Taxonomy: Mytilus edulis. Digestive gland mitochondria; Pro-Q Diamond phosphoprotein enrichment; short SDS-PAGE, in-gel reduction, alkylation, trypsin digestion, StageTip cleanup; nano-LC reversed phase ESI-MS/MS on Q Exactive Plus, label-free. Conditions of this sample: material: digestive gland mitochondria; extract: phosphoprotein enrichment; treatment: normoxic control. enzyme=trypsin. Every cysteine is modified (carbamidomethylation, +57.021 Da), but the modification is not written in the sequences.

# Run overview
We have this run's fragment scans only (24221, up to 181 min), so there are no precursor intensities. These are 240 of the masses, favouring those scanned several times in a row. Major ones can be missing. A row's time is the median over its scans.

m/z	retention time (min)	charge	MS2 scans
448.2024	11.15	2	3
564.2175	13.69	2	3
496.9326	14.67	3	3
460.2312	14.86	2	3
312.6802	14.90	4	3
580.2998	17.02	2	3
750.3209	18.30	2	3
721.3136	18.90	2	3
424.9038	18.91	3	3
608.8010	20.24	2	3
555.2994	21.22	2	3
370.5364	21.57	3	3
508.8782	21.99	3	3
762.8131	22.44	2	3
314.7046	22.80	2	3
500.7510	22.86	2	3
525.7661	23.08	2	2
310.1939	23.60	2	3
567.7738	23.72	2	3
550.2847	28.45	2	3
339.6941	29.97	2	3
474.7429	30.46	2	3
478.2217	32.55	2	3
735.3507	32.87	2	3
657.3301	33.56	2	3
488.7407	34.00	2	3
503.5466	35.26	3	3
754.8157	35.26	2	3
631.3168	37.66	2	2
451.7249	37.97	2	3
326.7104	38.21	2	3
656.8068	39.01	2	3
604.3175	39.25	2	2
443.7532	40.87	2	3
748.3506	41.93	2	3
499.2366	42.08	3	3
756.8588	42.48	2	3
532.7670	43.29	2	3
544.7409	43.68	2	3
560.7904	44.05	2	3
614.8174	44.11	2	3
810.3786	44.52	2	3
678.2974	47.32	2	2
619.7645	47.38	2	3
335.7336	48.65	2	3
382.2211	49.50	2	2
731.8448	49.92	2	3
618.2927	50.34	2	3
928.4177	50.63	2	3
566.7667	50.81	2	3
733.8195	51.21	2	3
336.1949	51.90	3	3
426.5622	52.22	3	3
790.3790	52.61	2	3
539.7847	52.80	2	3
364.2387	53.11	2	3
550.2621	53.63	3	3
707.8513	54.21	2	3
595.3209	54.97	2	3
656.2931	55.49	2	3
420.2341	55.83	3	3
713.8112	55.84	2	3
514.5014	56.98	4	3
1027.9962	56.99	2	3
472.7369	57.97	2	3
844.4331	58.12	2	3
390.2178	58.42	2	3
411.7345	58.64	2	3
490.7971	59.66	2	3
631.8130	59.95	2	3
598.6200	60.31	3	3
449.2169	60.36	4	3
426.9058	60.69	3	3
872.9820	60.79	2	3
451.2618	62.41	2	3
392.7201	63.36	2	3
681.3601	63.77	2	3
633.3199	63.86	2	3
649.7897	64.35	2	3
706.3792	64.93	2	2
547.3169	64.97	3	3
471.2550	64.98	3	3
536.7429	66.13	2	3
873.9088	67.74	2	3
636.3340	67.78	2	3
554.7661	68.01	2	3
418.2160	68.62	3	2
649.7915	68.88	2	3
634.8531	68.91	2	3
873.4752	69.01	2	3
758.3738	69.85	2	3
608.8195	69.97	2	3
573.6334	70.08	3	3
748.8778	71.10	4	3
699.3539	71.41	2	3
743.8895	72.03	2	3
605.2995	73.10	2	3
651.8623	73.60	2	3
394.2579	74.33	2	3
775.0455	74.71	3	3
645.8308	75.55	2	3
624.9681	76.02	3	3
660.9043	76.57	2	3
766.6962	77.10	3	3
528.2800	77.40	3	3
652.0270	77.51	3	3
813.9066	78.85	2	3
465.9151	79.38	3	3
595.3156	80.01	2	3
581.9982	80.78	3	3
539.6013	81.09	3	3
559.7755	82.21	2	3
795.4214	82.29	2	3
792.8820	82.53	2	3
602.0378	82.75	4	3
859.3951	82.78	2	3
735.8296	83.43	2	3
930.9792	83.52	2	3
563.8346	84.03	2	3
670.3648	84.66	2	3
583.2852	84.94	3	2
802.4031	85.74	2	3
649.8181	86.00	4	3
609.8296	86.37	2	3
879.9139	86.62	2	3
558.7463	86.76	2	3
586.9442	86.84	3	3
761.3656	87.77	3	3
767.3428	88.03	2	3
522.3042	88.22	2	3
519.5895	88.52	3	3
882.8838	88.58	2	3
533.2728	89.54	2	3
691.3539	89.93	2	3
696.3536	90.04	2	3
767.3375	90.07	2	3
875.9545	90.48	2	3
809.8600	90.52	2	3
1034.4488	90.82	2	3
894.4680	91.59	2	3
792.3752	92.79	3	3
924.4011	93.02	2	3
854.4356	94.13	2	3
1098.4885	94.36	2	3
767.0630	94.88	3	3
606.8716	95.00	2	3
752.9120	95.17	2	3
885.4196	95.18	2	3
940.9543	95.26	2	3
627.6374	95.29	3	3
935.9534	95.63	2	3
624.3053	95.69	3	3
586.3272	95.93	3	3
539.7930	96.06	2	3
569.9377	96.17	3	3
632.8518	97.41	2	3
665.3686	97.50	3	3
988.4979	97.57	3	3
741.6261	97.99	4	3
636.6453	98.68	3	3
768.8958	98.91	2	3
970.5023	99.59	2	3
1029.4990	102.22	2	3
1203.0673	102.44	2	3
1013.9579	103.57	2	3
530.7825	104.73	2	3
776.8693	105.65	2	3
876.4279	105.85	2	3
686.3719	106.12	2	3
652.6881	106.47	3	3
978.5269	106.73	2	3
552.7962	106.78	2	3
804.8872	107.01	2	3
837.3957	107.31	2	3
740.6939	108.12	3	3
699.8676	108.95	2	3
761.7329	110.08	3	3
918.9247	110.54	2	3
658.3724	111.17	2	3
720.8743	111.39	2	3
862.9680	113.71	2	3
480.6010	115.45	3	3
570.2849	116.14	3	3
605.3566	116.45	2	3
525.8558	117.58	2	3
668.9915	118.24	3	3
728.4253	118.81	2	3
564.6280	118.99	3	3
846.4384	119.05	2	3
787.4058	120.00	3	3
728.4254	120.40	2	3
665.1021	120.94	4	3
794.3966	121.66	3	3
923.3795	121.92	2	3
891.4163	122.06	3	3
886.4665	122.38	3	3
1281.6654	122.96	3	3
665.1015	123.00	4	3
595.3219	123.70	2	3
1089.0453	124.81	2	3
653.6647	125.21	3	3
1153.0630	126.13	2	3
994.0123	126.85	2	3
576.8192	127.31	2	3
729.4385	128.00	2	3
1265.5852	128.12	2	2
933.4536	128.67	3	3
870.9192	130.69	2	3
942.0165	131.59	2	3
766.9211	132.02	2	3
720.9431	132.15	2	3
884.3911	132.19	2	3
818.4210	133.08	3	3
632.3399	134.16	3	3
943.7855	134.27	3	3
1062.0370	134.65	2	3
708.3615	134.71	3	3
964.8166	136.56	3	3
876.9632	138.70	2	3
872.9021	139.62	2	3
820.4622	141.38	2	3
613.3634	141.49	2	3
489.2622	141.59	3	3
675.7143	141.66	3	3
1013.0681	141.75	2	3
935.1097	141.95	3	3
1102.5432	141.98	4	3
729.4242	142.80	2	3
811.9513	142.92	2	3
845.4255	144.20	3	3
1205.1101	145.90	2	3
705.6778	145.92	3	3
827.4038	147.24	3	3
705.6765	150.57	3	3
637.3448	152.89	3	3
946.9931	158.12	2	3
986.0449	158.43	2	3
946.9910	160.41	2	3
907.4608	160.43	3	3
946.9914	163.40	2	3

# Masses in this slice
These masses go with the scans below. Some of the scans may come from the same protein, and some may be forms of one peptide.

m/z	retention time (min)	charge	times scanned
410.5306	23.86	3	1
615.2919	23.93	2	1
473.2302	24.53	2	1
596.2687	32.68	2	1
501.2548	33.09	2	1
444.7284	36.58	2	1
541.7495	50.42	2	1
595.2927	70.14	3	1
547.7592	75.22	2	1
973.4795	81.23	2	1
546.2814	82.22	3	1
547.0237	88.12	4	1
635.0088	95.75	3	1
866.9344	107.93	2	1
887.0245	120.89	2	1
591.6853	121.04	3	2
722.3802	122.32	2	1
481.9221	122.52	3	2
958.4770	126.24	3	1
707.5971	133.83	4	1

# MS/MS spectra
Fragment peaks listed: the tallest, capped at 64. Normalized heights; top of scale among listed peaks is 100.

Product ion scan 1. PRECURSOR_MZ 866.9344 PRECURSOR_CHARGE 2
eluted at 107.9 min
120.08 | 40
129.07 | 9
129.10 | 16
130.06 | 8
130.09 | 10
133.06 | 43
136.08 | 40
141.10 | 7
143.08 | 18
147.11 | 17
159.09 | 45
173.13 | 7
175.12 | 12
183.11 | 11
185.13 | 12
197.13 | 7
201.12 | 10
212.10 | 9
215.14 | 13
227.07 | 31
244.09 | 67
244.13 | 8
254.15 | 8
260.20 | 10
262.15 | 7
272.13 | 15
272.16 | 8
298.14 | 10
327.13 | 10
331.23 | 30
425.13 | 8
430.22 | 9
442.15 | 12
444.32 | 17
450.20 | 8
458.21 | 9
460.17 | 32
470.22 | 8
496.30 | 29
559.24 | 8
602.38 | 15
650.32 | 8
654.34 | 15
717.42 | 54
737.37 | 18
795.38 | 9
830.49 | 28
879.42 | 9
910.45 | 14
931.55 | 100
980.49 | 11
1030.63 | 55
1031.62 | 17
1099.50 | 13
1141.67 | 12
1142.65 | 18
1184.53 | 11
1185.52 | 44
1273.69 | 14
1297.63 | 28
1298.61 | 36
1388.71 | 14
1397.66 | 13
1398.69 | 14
First choice: DQTDDQVTIDSALAIK (prob. 0.99)
Ion assignments: y1-H2O = 129.10 | y1-NH3 = 130.09 | y1 = 147.11 | int VT-CO = 173.13 | int VT-H2O = 183.11 | int AL = 185.13 | int TI-H2O = 197.13 | int VT = 201.12 | int TI = 215.14 | b2-NH3 = 227.07 | b2 = 244.09 | int SAL-H2O = 254.15 | y2 = 260.20 | int SAL = 272.16 | b3-H2O = 327.13 | y3 = 331.23 | b4-H2O = 442.15 | y4 = 444.32 | b4 = 460.17 | y6 = 602.38 | y7 = 717.42 | y8 = 830.49 | y9 = 931.55 | y10 = 1030.63 | y11-NH3 = 1141.67 | y12 = 1273.69 | y13 = 1388.71

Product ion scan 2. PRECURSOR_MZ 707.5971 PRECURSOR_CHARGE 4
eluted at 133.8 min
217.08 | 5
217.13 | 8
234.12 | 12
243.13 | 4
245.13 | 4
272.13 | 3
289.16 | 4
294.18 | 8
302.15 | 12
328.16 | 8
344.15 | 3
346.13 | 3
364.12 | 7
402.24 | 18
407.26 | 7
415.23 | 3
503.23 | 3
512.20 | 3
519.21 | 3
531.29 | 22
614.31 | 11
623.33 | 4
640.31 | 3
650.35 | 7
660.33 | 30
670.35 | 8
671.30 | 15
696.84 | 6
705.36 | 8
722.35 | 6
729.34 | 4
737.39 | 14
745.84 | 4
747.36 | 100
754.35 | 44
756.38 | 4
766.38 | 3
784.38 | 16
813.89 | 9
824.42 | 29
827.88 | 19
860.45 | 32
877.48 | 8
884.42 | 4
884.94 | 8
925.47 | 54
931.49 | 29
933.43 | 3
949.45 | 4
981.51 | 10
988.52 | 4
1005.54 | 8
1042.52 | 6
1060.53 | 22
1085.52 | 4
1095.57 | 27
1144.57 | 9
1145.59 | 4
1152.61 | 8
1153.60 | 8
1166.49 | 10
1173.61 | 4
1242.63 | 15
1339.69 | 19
First choice: NVKPEHYLYTM(+15.99)DFLEAISEELNR (prob. 0.99)
Ion assignments: int SE = 217.08 | int LE = 243.13 | y2-NH3 = 272.13 | y2 = 289.16 | int SEE = 346.13 | int TM(+15.99)D = 364.12 | y3 = 402.24 | b12+++ = 503.23 | y4 = 531.29 | b10-H2O++ = 614.31 | b10++ = 623.33 | int PEHYL = 640.31 | y5 = 660.33 | b11++ = 696.84 | b6 = 705.36 | y6-H2O = 729.34 | b12-NH3++ = 745.84 | y6 = 747.36 | b12++ = 754.35 | b19+++ = 766.38 | b13++ = 827.88 | y7 = 860.45 | b14++ = 884.42 | y8 = 931.49 | b8 = 981.51 | y9-H2O = 1042.52 | y9 = 1060.53 | b9 = 1144.57 | y10 = 1173.61
Probable second peptide in the scan: AAQGIDDIPFGITSNTDIFK, charge 3, m/z 708.36; its peaks: y2 = 294.18 | b4 = 328.16 | y3 = 407.26 | b7 = 671.30 | y6 = 737.39 | b8 = 784.38 | y7 = 824.42 | y8 = 925.47 | y10 = 1095.57 | y12 = 1339.69

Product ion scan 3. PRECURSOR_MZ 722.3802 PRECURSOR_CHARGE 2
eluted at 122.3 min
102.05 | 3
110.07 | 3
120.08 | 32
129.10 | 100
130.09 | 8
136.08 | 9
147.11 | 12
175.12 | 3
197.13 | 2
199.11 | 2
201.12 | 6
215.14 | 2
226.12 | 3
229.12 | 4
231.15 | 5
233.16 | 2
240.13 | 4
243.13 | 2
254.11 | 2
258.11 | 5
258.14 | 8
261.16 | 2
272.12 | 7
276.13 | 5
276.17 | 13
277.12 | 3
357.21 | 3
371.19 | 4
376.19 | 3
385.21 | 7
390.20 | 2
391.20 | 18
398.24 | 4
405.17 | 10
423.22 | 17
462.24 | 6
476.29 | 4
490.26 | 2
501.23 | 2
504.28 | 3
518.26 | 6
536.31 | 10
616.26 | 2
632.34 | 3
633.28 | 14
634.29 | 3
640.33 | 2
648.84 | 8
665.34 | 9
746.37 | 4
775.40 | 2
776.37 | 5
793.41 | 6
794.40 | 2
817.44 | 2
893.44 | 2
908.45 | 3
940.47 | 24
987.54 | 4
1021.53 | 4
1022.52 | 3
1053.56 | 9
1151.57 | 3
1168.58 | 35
First choice: FKDIFQEIFEK (prob. 0.99)
Ion assignments: E immonium = 102.05 | F immonium = 120.08 | y1-H2O = 129.10 | y1-NH3 = 130.09 | y1 = 147.11 | int DI-CO = 201.12 | int EI-CO = 215.14 | int DI = 229.12 | int IF-CO = 233.16 | int EI = 243.13 | int QE = 258.11 | y2-H2O = 258.14 | int IF = 261.16 | b2 = 276.17 | int FE = 277.12 | int KDI = 357.21 | int QEI = 371.19 | int DIF = 376.19 | b6++ = 390.20 | b3 = 391.20 | int FQE = 405.17 | y3 = 423.22 | a4 = 476.29 | b4 = 504.28 | int IFQE = 518.26 | y4 = 536.31 | y10++ = 648.84 | y5 = 665.34 | y6-H2O = 775.40 | y6-NH3 = 776.37 | y6 = 793.41 | b7 = 908.45 | y7 = 940.47 | b8 = 1021.53 | y8 = 1053.56 | b9-NH3 = 1151.57

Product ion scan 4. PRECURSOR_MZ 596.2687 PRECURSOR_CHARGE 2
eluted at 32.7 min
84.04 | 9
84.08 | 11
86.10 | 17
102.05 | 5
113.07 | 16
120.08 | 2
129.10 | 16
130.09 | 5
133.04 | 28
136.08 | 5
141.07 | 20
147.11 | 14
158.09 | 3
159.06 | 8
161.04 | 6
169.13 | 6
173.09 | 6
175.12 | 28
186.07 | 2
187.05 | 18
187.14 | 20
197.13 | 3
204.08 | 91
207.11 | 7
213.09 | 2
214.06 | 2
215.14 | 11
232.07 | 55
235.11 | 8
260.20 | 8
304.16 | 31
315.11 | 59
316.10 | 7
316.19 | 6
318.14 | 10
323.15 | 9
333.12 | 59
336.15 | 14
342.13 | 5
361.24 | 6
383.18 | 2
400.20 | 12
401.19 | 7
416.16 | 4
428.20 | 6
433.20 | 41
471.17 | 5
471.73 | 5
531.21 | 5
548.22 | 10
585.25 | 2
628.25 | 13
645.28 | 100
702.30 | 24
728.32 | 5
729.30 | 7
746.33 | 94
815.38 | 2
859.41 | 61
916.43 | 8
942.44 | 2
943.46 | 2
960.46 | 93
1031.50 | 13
First choice: CATITPDEER (prob. 0.99)
Ion assignments: E-H2O immonium = 84.04 | L/I immonium = 86.10 | E immonium = 102.05 | a1 = 133.04 | y1-NH3 = 158.09 | int AT = 173.09 | y1 = 175.12 | int TI-CO = 187.14 | int TI-H2O = 197.13 | a2 = 204.08 | int PD = 213.09 | b2-H2O = 214.06 | int TI = 215.14 | b2 = 232.07 | y2 = 304.16 | b3-H2O = 315.11 | int TIT = 316.19 | y5++ = 323.15 | b3 = 333.12 | int PDE = 342.13 | b4-H2O = 428.20 | y3 = 433.20 | int PDEE = 471.17 | y8-H2O++ = 471.73 | y4-NH3 = 531.21 | y4 = 548.22 | y5-NH3 = 628.25 | y5 = 645.28 | y6-H2O = 728.32 | y6-NH3 = 729.30 | y6 = 746.33 | y7 = 859.41 | y8-H2O = 942.44 | y8 = 960.46 | y9 = 1031.50

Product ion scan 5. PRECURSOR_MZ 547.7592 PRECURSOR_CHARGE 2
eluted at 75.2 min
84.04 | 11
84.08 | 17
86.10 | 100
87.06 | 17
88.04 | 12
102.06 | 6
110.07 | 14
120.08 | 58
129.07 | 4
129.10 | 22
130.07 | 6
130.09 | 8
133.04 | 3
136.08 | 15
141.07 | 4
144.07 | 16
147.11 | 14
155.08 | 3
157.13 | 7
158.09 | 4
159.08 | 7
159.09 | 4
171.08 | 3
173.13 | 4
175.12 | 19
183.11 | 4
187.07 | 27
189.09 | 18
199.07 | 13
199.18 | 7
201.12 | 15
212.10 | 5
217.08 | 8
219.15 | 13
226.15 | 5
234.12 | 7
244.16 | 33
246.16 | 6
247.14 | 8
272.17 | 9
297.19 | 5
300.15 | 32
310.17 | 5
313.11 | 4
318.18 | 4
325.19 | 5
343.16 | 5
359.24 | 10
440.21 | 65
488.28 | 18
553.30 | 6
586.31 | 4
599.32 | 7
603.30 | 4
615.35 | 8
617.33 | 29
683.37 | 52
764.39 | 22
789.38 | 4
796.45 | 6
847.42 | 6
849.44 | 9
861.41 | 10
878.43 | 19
First choice: DTNFEELAR (prob. 0.99)
Ion assignments: E-H2O immonium = 84.04 | L/I immonium = 86.10 | N immonium = 87.06 | a1 = 88.04 | E immonium = 102.06 | F immonium = 120.08 | y1-NH3 = 158.09 | y1 = 175.12 | a2 = 189.09 | b2-H2O = 199.07 | b2 = 217.08 | y2 = 246.16 | b3-H2O = 313.11 | y3 = 359.24 | y4 = 488.28 | y5-H2O = 599.32 | y5 = 617.33 | y6 = 764.39 | y7-NH3 = 861.41 | y7 = 878.43

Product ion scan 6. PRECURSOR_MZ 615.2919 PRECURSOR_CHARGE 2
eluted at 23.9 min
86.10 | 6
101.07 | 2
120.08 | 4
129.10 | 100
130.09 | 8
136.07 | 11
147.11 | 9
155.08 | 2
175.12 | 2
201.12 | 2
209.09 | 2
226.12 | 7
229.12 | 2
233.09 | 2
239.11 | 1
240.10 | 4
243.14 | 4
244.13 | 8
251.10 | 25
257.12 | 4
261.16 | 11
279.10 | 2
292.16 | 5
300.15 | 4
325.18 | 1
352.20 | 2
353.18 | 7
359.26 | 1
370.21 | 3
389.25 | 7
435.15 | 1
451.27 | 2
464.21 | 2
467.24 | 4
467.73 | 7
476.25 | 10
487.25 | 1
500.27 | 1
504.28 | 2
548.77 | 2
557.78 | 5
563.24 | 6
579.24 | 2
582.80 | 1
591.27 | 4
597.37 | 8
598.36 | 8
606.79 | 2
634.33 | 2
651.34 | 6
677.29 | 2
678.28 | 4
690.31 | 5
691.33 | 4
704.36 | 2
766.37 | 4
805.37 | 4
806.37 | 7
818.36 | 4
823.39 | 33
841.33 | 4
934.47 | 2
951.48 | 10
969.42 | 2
First choice: DYKGDFDKNK (prob. 0.99)
Ion assignments: F immonium = 120.08 | y1-H2O = 129.10 | y1-NH3 = 130.09 | Y immonium = 136.07 | y1 = 147.11 | y2-H2O = 243.14 | y2-NH3 = 244.13 | a2 = 251.10 | y2 = 261.16 | b2 = 279.10 | int YK = 292.16 | y3 = 389.25 | int GDFD = 435.15 | b4 = 464.21 | y8-H2O++ = 467.24 | y8-NH3++ = 467.73 | y8++ = 476.25 | y4-NH3 = 487.25 | y4 = 504.28 | y9-H2O++ = 548.77 | y9++ = 557.78 | b5 = 579.24 | p-NH3++ = 606.79 | y5-NH3 = 634.33 | y5 = 651.34 | y6 = 766.37 | y7-H2O = 805.37 | y7-NH3 = 806.37 | y7 = 823.39 | b7 = 841.33 | y8-NH3 = 934.47 | y8 = 951.48 | b8 = 969.42

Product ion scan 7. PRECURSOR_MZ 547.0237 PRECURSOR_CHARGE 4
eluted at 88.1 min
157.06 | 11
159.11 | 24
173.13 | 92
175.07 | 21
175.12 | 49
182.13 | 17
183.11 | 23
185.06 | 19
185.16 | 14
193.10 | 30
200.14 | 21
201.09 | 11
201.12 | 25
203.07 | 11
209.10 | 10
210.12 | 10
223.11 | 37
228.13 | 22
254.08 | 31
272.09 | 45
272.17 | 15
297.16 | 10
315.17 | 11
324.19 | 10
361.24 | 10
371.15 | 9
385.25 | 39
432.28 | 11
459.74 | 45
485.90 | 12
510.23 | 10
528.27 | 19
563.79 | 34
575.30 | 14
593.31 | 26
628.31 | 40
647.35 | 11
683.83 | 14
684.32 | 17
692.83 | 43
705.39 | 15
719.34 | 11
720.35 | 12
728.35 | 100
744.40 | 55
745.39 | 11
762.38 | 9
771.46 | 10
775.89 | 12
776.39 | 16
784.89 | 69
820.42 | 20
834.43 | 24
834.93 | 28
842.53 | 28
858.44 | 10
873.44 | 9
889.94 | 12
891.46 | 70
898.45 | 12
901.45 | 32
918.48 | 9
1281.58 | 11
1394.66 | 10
First choice: DSSVQVLAEEAHPIDRFDR via the M+1 peak (prob. 0.99)
Ion assignments: a2 = 175.07 | y1 = 175.12 | b2-H2O = 185.06 | int VQ-CO = 200.14 | int AE = 201.09 | b2 = 203.07 | int AH = 209.10 | int VQ = 228.13 | b3-H2O = 272.09 | y4++ = 297.16 | int SVQ = 315.17 | b4-H2O = 371.15 | y7++ = 459.74 | y12+++ = 485.90 | y8++ = 528.27 | y9++ = 563.79 | y4-H2O = 575.30 | y4 = 593.31 | y10++ = 628.31 | y11-H2O++ = 683.83 | y11-NH3++ = 684.32 | y11++ = 692.83 | y12-H2O++ = 719.34 | y12++ = 728.35 | y13-H2O++ = 775.89 | y13-H2O++ isotope = 776.39 | y13++ = 784.89 | y14++ = 834.43 | y14++ isotope = 834.93 | y15-NH3++ = 889.94 | y15++ = 898.45 | y7-NH3 = 901.45 | y7 = 918.48

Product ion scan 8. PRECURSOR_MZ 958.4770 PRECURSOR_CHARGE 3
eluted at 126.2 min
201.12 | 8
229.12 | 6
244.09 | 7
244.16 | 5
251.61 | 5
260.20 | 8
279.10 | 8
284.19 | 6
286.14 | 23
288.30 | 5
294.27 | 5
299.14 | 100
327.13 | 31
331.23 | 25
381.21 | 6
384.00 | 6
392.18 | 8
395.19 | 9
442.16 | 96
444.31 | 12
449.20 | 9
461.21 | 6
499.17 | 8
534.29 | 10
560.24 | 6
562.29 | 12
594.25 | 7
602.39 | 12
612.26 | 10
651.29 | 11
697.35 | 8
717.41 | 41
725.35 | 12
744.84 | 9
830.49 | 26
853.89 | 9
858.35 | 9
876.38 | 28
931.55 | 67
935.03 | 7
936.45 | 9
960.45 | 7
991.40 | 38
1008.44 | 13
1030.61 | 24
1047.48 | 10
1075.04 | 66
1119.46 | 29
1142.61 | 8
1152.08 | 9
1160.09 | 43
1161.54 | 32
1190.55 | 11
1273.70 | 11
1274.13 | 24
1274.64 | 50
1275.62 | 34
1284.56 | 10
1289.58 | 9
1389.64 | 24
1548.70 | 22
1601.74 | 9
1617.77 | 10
Against scan 1, the neutral mass is about 1140.55 Da heavier. Recurring here: scan 1's y3, y4, y6, y7, y8, y9, y10 and y12.
First choice: YYDLGLPYRDQTDDQVTIDSALAIK (prob. 0.99)
Ion assignments: int VT = 201.12 | int DL = 229.12 | int DQ = 244.09 | y2 = 260.20 | int YD = 279.10 | int LGL = 284.19 | int DLG = 286.14 | a2 = 299.14 | b2 = 327.13 | y3 = 331.23 | int YDL = 392.18 | b3 = 442.16 | y4 = 444.31 | int YDLG = 449.20 | b9-H2O++ = 562.29 | b5-H2O = 594.25 | y6 = 602.39 | b5 = 612.26 | a6 = 697.35 | y7 = 717.41 | b6 = 725.35 | y8 = 830.49 | y9 = 931.55 | y17-NH3++ = 936.45 | y10 = 1030.61 | y19++ = 1075.04 | y21++ = 1160.09 | y12 = 1273.70 | y23++ = 1274.13 | y23++ isotope = 1274.64

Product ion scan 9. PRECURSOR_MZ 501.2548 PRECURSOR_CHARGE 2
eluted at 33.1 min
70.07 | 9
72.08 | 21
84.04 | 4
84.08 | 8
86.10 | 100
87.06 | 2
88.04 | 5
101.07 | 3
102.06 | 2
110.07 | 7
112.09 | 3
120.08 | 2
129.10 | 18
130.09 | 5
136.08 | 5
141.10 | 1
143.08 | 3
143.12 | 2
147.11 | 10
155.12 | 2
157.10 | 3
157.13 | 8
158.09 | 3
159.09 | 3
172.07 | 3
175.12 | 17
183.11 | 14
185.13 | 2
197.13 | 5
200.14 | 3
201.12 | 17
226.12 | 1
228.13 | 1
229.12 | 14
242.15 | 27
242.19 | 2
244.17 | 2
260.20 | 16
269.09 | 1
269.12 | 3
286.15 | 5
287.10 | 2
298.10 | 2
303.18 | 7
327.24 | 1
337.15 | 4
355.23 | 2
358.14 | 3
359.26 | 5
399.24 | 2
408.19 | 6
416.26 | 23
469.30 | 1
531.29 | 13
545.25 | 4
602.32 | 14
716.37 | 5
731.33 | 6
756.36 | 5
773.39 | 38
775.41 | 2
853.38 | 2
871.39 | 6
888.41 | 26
First choice: LDGNADLQR (prob. 0.99)
Ion assignments: Q-NH3 immonium = 84.04 | L/I immonium = 86.10 | N immonium = 87.06 | D immonium = 88.04 | Q immonium = 101.07 | R-NH3 immonium = 112.09 | y1-NH3 = 158.09 | int GN = 172.07 | y1 = 175.12 | a2 = 201.12 | b2 = 229.12 | int LQ = 242.15 | y2-NH3 = 286.15 | int DGN = 287.10 | y2 = 303.18 | int DGNA = 358.14 | y3-NH3 = 399.24 | y3 = 416.26 | y4 = 531.29 | y5 = 602.32 | y6 = 716.37 | y7-NH3 = 756.36 | y7 = 773.39 | y8-NH3 = 871.39 | y8 = 888.41

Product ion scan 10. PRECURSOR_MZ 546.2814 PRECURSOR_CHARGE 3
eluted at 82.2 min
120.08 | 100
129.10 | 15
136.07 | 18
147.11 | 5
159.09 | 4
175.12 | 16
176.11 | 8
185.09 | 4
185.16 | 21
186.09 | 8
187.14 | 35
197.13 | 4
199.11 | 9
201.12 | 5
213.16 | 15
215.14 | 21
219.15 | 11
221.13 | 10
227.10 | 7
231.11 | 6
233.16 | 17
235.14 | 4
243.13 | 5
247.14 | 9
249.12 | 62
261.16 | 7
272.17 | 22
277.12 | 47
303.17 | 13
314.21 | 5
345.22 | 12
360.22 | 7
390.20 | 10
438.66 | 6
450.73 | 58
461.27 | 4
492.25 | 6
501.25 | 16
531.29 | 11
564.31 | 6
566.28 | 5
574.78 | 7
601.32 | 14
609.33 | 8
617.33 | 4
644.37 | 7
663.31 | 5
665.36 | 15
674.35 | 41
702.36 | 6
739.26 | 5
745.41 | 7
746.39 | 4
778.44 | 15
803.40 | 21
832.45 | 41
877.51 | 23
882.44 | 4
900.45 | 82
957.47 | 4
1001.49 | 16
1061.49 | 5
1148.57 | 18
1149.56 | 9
First choice: FELVFTPEGGKEQR (prob. 0.99)
Ion assignments: F immonium = 120.08 | y1 = 175.12 | int LV-CO = 185.16 | int TP = 199.11 | int LV = 213.16 | int VF-CO = 219.15 | int PE = 227.10 | int EL = 243.13 | int VF = 247.14 | a2 = 249.12 | b2 = 277.12 | y2 = 303.17 | b3 = 390.20 | y8++ = 450.73 | y9-H2O++ = 492.25 | y9++ = 501.25 | y10++ = 574.78 | y5 = 617.33 | y6 = 674.35 | y7 = 803.40 | y8-H2O = 882.44 | y8 = 900.45 | y9 = 1001.49 | y10 = 1148.57
Probable second peptide in the scan: TIVLTGFGGVK, charge 2, m/z 546.33; its peaks: y1 = 147.11 | b2 = 215.14 | b3 = 314.21 | y4 = 360.22 | y6 = 564.31 | y7 = 665.36 | y8 = 778.44 | y9 = 877.51

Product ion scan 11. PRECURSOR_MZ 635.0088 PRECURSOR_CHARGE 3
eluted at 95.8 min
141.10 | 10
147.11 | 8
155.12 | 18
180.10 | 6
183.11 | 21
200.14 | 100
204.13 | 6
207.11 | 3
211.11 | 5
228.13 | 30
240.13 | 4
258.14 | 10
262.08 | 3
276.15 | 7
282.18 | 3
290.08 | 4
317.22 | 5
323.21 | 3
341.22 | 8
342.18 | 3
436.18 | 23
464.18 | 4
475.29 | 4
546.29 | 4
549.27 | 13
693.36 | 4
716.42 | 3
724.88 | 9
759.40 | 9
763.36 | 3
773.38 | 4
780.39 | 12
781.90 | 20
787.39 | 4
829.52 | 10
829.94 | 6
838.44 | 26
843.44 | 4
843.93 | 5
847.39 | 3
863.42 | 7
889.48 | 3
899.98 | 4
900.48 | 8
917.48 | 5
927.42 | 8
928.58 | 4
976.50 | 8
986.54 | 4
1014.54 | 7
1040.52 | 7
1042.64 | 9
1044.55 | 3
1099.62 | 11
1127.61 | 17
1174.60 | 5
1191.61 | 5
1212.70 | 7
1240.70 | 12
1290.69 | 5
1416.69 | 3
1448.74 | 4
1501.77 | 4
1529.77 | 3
First choice: NILNGTVFREPILCEK (prob. 0.99)
Ion assignments: y1 = 147.11 | a2 = 200.14 | b2-NH3 = 211.11 | b2 = 228.13 | y2-H2O = 258.14 | int CE-CO = 262.08 | y2 = 276.15 | int CE = 290.08 | b3-H2O = 323.21 | b3 = 341.22 | y3 = 436.18 | y4 = 549.27 | y12++ = 724.88 | y6 = 759.40 | y13-NH3++ = 773.38 | y13++ = 781.90 | y14++ = 838.44 | y8 = 1044.55 | y9-NH3 = 1174.60 | y9 = 1191.61 | y10 = 1290.69 | y12 = 1448.74

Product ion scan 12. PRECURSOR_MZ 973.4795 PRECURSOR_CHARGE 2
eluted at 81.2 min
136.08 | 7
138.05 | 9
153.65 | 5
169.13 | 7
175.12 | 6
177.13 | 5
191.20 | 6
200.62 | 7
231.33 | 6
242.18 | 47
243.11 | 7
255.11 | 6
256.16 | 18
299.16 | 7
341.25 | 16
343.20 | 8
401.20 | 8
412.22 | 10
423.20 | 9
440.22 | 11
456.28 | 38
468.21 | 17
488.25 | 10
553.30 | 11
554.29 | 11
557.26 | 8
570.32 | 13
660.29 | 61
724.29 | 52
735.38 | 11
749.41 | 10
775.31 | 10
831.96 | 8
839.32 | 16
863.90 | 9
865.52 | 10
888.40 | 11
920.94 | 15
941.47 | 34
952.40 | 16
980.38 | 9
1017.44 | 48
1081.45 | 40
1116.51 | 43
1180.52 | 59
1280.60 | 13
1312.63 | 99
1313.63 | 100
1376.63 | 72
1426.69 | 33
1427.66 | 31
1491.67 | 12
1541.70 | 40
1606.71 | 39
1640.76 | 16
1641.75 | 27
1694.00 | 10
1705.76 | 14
First choice: IKVDNPVVELDGDEM(+15.99)TR (prob. 0.99)
Ion assignments: y1 = 175.12 | b2 = 242.18 | b3 = 341.25 | int KVD = 343.20 | y3 = 423.20 | b4 = 456.28 | y4-CH4SO = 488.25 | b5-NH3 = 553.30 | b5 = 570.32 | y6-CH4SO = 660.29 | y6 = 724.29 | b7-NH3 = 749.41 | y7 = 839.32 | b8 = 865.52 | y8-CH4SO = 888.40 | y8 = 952.40 | y9-CH4SO = 1017.44 | y9 = 1081.45 | y10-CH4SO = 1116.51 | y10 = 1180.52 | y12-CH4SO = 1312.63 | y12-CH4SO isotope = 1313.63 | y12 = 1376.63 | y14-CH4SO = 1541.70 | y15-CH4SO = 1640.76 | y15-CH4SO isotope = 1641.75

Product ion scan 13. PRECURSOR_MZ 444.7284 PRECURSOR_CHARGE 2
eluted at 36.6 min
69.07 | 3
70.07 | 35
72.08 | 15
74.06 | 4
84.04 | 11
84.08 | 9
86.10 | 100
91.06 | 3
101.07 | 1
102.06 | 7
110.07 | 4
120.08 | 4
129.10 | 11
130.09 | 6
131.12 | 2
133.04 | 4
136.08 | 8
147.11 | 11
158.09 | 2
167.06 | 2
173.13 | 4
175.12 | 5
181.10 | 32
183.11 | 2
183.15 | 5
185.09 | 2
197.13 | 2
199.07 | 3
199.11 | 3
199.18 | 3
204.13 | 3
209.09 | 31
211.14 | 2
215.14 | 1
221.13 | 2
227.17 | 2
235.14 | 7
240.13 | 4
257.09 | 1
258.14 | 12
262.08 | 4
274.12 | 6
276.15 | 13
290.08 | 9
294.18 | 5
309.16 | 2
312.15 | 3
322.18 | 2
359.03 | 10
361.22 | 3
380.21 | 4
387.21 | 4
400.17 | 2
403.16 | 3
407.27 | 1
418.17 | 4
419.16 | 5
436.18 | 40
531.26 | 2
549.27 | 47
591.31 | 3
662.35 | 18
Compared with scan 11, this peptide measures about 1014.56 Da lighter. Shared peaks include that scan's y1, y2, y3 and y4.
First choice: EPILCEK (prob. 0.99)
Ion assignments: P immonium = 70.07 | E-H2O immonium = 84.04 | K-NH3 immonium = 84.08 | L/I immonium = 86.10 | a1 = 102.06 | y1-H2O = 129.10 | y1-NH3 = 130.09 | C(cam) immonium = 133.04 | y1 = 147.11 | int PI-CO = 183.15 | a2 = 199.11 | int IL-CO = 199.18 | b2-H2O = 209.09 | int PI = 211.14 | int IL = 227.17 | y2-H2O = 258.14 | int CE-CO = 262.08 | int LC = 274.12 | y2 = 276.15 | int CE = 290.08 | b3-H2O = 322.18 | y6++ = 380.21 | int ILC = 387.21 | int LCE = 403.16 | y3-H2O = 418.17 | y3-NH3 = 419.16 | y3 = 436.18 | y4-H2O = 531.26 | y4 = 549.27 | y5 = 662.35

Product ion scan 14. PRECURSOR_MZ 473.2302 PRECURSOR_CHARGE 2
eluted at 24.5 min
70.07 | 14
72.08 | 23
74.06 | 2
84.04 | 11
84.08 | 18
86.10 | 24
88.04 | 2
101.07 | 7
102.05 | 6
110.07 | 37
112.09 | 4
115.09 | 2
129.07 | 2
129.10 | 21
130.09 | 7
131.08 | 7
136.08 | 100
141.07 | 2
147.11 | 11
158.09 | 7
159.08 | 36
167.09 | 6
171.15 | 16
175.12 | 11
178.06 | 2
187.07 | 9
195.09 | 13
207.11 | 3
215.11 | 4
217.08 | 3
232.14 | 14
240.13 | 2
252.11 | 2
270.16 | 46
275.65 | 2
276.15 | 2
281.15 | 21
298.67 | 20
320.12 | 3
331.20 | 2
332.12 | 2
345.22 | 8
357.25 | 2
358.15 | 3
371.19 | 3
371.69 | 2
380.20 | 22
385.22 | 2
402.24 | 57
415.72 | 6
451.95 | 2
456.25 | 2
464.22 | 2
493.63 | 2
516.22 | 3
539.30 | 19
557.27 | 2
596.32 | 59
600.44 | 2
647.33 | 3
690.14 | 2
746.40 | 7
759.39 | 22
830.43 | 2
First choice: DAYGHGIGR (prob. 0.99)
Ion assignments: L/I immonium = 86.10 | a1 = 88.04 | H immonium = 110.07 | R-NH3 immonium = 112.09 | Y immonium = 136.08 | y1-NH3 = 158.09 | a2 = 159.08 | int GH-CO = 167.09 | y1 = 175.12 | b2 = 187.07 | int GH = 195.09 | y2-NH3 = 215.11 | y2 = 232.14 | int GHG = 252.11 | y5++ = 270.16 | y6++ = 298.67 | b3-H2O = 332.12 | y3 = 345.22 | int YGH = 358.15 | y7-NH3++ = 371.69 | y7++ = 380.20 | y4-NH3 = 385.22 | y4 = 402.24 | y8++ = 415.72 | p-H2O++ = 464.22 | y5 = 539.30 | y6 = 596.32 | y7 = 759.39

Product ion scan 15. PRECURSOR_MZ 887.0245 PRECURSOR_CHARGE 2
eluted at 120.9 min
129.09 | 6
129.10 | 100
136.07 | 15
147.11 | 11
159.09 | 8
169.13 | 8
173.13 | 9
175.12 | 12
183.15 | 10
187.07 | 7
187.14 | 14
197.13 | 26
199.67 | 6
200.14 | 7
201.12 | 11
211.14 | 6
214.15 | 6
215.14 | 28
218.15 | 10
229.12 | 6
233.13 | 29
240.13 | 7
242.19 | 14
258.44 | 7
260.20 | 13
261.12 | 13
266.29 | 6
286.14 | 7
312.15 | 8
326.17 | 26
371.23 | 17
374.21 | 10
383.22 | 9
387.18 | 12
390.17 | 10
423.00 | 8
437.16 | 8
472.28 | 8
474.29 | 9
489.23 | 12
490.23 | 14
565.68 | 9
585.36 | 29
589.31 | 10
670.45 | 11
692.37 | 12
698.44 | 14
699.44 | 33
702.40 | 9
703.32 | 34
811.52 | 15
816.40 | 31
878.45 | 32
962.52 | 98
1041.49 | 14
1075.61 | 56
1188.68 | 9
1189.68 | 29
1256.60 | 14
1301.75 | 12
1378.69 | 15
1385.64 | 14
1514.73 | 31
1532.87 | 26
First choice: IKETLILPYLDVDLK (prob. 0.99)
Ion assignments: y1-H2O = 129.10 | Y immonium = 136.07 | y1 = 147.11 | b2 = 242.19 | y2 = 260.20 | b3 = 371.23 | int LPY = 374.21 | b4 = 472.28 | y4 = 474.29 | int PYLD = 489.23 | b5 = 585.36 | y5 = 589.31 | a6 = 670.45 | b6 = 698.44 | y6 = 702.40 | int PYLDVD = 703.32 | b7 = 811.52 | y8 = 962.52 | y9 = 1075.61 | y10 = 1188.68 | y11 = 1301.75

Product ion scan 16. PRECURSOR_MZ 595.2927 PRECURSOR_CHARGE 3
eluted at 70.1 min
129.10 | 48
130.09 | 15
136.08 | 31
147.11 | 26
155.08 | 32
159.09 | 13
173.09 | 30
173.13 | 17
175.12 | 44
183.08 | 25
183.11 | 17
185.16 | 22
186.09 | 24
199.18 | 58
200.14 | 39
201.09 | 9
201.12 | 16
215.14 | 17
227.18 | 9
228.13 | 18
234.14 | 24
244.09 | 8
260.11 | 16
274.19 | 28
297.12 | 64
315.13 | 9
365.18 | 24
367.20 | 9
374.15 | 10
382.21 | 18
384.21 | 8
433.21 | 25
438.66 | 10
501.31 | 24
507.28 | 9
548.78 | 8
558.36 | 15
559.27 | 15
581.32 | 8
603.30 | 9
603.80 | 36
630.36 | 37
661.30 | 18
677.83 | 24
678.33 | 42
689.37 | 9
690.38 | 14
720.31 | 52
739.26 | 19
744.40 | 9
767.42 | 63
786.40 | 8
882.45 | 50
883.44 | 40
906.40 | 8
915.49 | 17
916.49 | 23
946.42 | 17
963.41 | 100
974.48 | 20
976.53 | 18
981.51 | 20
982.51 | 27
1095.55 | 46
First choice: EANIMQNVDHENIVR via the M+2 peak (prob. 0.99)
Ion assignments: a2 = 173.09 | y1 = 175.12 | b2-H2O = 183.08 | b2 = 201.09 | y2 = 274.19 | b3-H2O = 297.12 | b3 = 315.13 | int MQN = 374.15 | y6++ = 384.21 | y7-NH3++ = 433.21 | y4 = 501.31 | y10-H2O++ = 603.30 | y10-NH3++ = 603.80 | y5 = 630.36 | y11++ = 677.83 | y11++ isotope = 678.33 | y6 = 767.42 | y7 = 882.45 | y8 = 981.51 | y8 isotope = 982.51 | y9 = 1095.55

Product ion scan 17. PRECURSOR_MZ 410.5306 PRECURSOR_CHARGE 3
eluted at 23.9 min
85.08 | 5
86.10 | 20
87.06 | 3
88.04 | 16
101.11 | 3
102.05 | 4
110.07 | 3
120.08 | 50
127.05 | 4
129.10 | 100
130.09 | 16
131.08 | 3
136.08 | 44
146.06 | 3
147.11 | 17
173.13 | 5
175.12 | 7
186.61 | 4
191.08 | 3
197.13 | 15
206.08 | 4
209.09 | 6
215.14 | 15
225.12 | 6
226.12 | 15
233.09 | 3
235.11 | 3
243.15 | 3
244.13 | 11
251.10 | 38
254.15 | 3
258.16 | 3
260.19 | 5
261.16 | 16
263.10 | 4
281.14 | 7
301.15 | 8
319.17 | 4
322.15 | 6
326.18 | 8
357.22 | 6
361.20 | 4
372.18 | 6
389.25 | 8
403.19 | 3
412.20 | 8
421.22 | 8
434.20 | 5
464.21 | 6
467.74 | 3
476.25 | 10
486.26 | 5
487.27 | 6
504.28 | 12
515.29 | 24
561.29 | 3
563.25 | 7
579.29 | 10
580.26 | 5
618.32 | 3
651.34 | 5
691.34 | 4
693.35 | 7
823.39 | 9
Same neutral mass as scan 6, in a different charge state and at about the same time. Shared peaks include scan 6's b4, y1, y2, y3, y4, y5, y7 and y8++.
First choice: DYKGDFDKNK (prob. 0.99)
Ion assignments: N immonium = 87.06 | a1 = 88.04 | K immonium = 101.11 | F immonium = 120.08 | y1-H2O = 129.10 | y1-NH3 = 130.09 | y2++ = 131.08 | Y immonium = 136.08 | y1 = 147.11 | y3-NH3++ = 186.61 | int DF-CO = 235.11 | y2-H2O = 243.15 | y2-NH3 = 244.13 | a2 = 251.10 | y2 = 261.16 | int DF = 263.10 | int KGD = 301.15 | y5++ = 326.18 | y9+++ = 372.18 | y3 = 389.25 | y7-H2O++ = 403.19 | y7++ = 412.20 | b4 = 464.21 | y8-NH3++ = 467.74 | y8++ = 476.25 | y4-H2O = 486.26 | y4 = 504.28 | y5 = 651.34 | y7 = 823.39

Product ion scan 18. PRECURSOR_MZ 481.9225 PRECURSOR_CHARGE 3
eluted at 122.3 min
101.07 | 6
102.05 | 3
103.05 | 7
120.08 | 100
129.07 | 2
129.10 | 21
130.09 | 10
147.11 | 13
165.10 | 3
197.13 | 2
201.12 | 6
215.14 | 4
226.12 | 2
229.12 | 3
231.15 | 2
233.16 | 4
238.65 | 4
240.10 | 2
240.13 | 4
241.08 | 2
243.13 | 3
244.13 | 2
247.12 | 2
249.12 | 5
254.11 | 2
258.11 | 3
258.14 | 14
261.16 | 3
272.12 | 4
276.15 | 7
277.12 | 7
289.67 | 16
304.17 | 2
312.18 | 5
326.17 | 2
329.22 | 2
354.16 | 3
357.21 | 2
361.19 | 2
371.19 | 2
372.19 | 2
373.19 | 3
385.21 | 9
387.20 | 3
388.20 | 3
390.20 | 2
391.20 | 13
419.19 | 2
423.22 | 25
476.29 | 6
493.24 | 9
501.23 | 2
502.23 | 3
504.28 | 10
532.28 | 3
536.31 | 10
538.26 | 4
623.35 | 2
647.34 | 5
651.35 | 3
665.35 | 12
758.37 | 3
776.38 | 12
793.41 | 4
The same neutral mass as scan 3, at another charge and at about the same time. The peaks in common include that scan's b3, b4, y1, y3, y4, y5 and y6.
First choice: FKDIFQEIFEK (prob. 0.99)
Ion assignments: Q immonium = 101.07 | E immonium = 102.05 | F immonium = 120.08 | y1-H2O = 129.10 | y1-NH3 = 130.09 | y1 = 147.11 | int DI-CO = 201.12 | int EI-CO = 215.14 | int DI = 229.12 | int IF-CO = 233.16 | int QE-H2O = 240.10 | int EI = 243.13 | b4-NH3++ = 244.13 | int FE-CO = 249.12 | int QE = 258.11 | y2-H2O = 258.14 | int IF = 261.16 | y2 = 276.15 | int FE = 277.12 | int KDI = 357.21 | int QEI = 371.19 | b3-H2O = 373.19 | y6-H2O++ = 388.20 | y9+++ = 390.20 | b3 = 391.20 | y3 = 423.22 | a4 = 476.29 | b4 = 504.28 | y4 = 536.31 | a5 = 623.35 | y5-H2O = 647.34 | b5 = 651.35 | y5 = 665.35 | y6-NH3 = 776.38 | y6 = 793.41

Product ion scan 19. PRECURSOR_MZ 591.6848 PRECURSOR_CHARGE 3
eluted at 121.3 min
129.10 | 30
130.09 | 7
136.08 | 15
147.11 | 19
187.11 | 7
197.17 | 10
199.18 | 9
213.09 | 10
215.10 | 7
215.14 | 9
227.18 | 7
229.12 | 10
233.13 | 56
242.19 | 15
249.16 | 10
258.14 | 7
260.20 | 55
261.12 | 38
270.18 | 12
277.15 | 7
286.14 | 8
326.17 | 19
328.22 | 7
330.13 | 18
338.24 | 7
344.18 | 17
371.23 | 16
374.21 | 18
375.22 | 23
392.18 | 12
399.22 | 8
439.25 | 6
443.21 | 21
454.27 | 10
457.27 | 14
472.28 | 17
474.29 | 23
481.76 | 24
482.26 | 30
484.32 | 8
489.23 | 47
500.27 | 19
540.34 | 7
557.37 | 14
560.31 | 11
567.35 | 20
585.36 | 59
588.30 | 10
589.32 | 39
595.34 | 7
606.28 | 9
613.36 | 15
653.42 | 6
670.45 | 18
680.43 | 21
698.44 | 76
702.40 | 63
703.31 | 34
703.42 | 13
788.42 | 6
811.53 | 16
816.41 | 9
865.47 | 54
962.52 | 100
Same neutral mass as scan 15, at another charge and at about the same time. The peaks in common include scan 15's b6, b7, y1, y2, y4, y5, y6 and y8.
First choice: IKETLILPYLDVDLK (prob. 0.99)
Ion assignments: y1-H2O = 129.10 | y1-NH3 = 130.09 | Y immonium = 136.08 | y1 = 147.11 | int DV-CO = 187.11 | int LI-CO = 199.18 | int DV = 215.10 | int TL = 215.14 | int LI = 227.18 | int LD = 229.12 | int PY-CO = 233.13 | b2 = 242.19 | int YL-CO = 249.16 | int KE = 258.14 | y2 = 260.20 | int PY = 261.12 | int YL = 277.15 | int ETL-H2O = 326.17 | int TLI = 328.22 | int DVD = 330.13 | int ETL = 344.18 | b3 = 371.23 | int LPY = 374.21 | y3 = 375.22 | int YLD = 392.18 | int LDVD = 443.21 | b4-H2O = 454.27 | b4 = 472.28 | y4 = 474.29 | y8++ = 481.76 | int PYLD = 489.23 | a5 = 557.37 | b5-H2O = 567.35 | b5 = 585.36 | int PYLDV = 588.30 | y5 = 589.32 | a6 = 670.45 | b6-H2O = 680.43 | b6 = 698.44 | y6 = 702.40 | b7 = 811.53 | y7 = 865.47 | y8 = 962.52

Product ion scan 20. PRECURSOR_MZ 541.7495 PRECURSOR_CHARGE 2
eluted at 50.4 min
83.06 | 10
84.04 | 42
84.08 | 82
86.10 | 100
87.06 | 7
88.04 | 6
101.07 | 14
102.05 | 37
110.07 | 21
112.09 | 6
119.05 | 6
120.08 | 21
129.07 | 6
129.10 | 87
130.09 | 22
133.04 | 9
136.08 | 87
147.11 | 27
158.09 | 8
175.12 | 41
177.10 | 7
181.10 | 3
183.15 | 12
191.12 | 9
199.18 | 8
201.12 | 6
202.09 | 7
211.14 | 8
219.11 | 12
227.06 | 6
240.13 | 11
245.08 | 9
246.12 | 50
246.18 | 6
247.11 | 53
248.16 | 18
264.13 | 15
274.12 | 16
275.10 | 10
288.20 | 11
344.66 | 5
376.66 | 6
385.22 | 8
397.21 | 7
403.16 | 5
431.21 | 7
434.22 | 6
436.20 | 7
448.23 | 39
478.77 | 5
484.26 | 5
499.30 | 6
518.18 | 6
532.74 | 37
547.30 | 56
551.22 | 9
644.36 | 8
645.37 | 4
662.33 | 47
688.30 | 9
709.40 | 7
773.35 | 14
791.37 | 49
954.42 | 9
First choice: QYEDVCIR (prob. 0.99)
Ion assignments: E-H2O immonium = 84.04 | L/I immonium = 86.10 | D immonium = 88.04 | a1 = 101.07 | E immonium = 102.05 | R-NH3 immonium = 112.09 | C(cam) immonium = 133.04 | Y immonium = 136.08 | y1-NH3 = 158.09 | y1 = 175.12 | int ED-H2O = 227.06 | int ED = 245.08 | a2 = 264.13 | b2-H2O = 274.12 | b2-NH3 = 275.10 | y2 = 288.20 | b3-H2O = 403.16 | y3-NH3 = 431.21 | y3 = 448.23 | b4-H2O = 518.18 | p-H2O++ = 532.74 | y4 = 547.30 | y5 = 662.33 | y6-H2O = 773.35 | y6 = 791.37 | y7 = 954.42

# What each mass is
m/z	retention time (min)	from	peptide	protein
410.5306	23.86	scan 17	DYKGDFDKNK	Isocitrate dehydrogenase [NADP] (A0A8S3VHW6)
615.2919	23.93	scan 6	DYKGDFDKNK	Isocitrate dehydrogenase [NADP] (A0A8S3VHW6)
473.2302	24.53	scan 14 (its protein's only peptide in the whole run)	DAYGHGIGR	Failed axon connections-like protein (A0A8S3RD17) (rests on one peptide)
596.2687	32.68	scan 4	CATITPDEER	Isocitrate dehydrogenase [NADP] (A0A8S3VHW6)
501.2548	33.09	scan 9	LDGNADLQR	Isocitrate dehydrogenase [NADP] (A0A8S3VHW6)
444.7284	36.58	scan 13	EPILCEK	Isocitrate dehydrogenase [NADP] (A0A8S3VHW6)
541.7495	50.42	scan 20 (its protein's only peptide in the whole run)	QYEDVCIR	RETREG1-3/ARL6IP-like N-terminal reticulon-homology domain-containing protein (A0A8S3UU31) (rests on one peptide)
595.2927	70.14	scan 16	EANIMQNVDHENIVR via the M+2 peak	non-specific protein-tyrosine kinase (A0A8S3PQR1)
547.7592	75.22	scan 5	DTNFEELAR	PSMC3 (A0A8S3TM25)
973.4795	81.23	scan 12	IKVDNPVVELDGDEM(+15.99)TR	Isocitrate dehydrogenase [NADP] (A0A8S3VHW6)
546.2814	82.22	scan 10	FELVFTPEGGKEQR	Isocitrate dehydrogenase [NADP] (A0A8S3VHW6)
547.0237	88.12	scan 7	DSSVQVLAEEAHPIDRFDR via the M+1 peak	F-ATPase delta subunit (A0A8S3Q2E4)
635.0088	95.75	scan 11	NILNGTVFREPILCEK	Isocitrate dehydrogenase [NADP] (A0A8S3VHW6)
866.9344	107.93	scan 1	DQTDDQVTIDSALAIK	Isocitrate dehydrogenase [NADP] (A0A8S3VHW6)
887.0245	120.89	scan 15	IKETLILPYLDVDLK	Isocitrate dehydrogenase [NADP] (A0A8S3VHW6)
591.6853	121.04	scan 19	IKETLILPYLDVDLK	Isocitrate dehydrogenase [NADP] (A0A8S3VHW6)
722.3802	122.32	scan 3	FKDIFQEIFEK	Isocitrate dehydrogenase [NADP] (A0A8S3VHW6)
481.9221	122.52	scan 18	FKDIFQEIFEK	Isocitrate dehydrogenase [NADP] (A0A8S3VHW6)
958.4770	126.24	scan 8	YYDLGLPYRDQTDDQVTIDSALAIK	Isocitrate dehydrogenase [NADP] (A0A8S3VHW6)
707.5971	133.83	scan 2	NVKPEHYLYTM(+15.99)DFLEAISEELNR	Isocitrate dehydrogenase [NADP] (A0A8S3VHW6)

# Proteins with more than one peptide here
- Scans 1, 2, 3, 4, 6, 8, 9, 10, 11, 12, 13, 15, 17, 18 and 19: 12 peptides of Isocitrate dehydrogenase [NADP] (MEDL_67662, A0A8S3VHW6). These scans cover residues 42-58, 64-103, 111-120, 139-154, 190-203, 260-280, 383-391 and 422-444 of its 448 residues.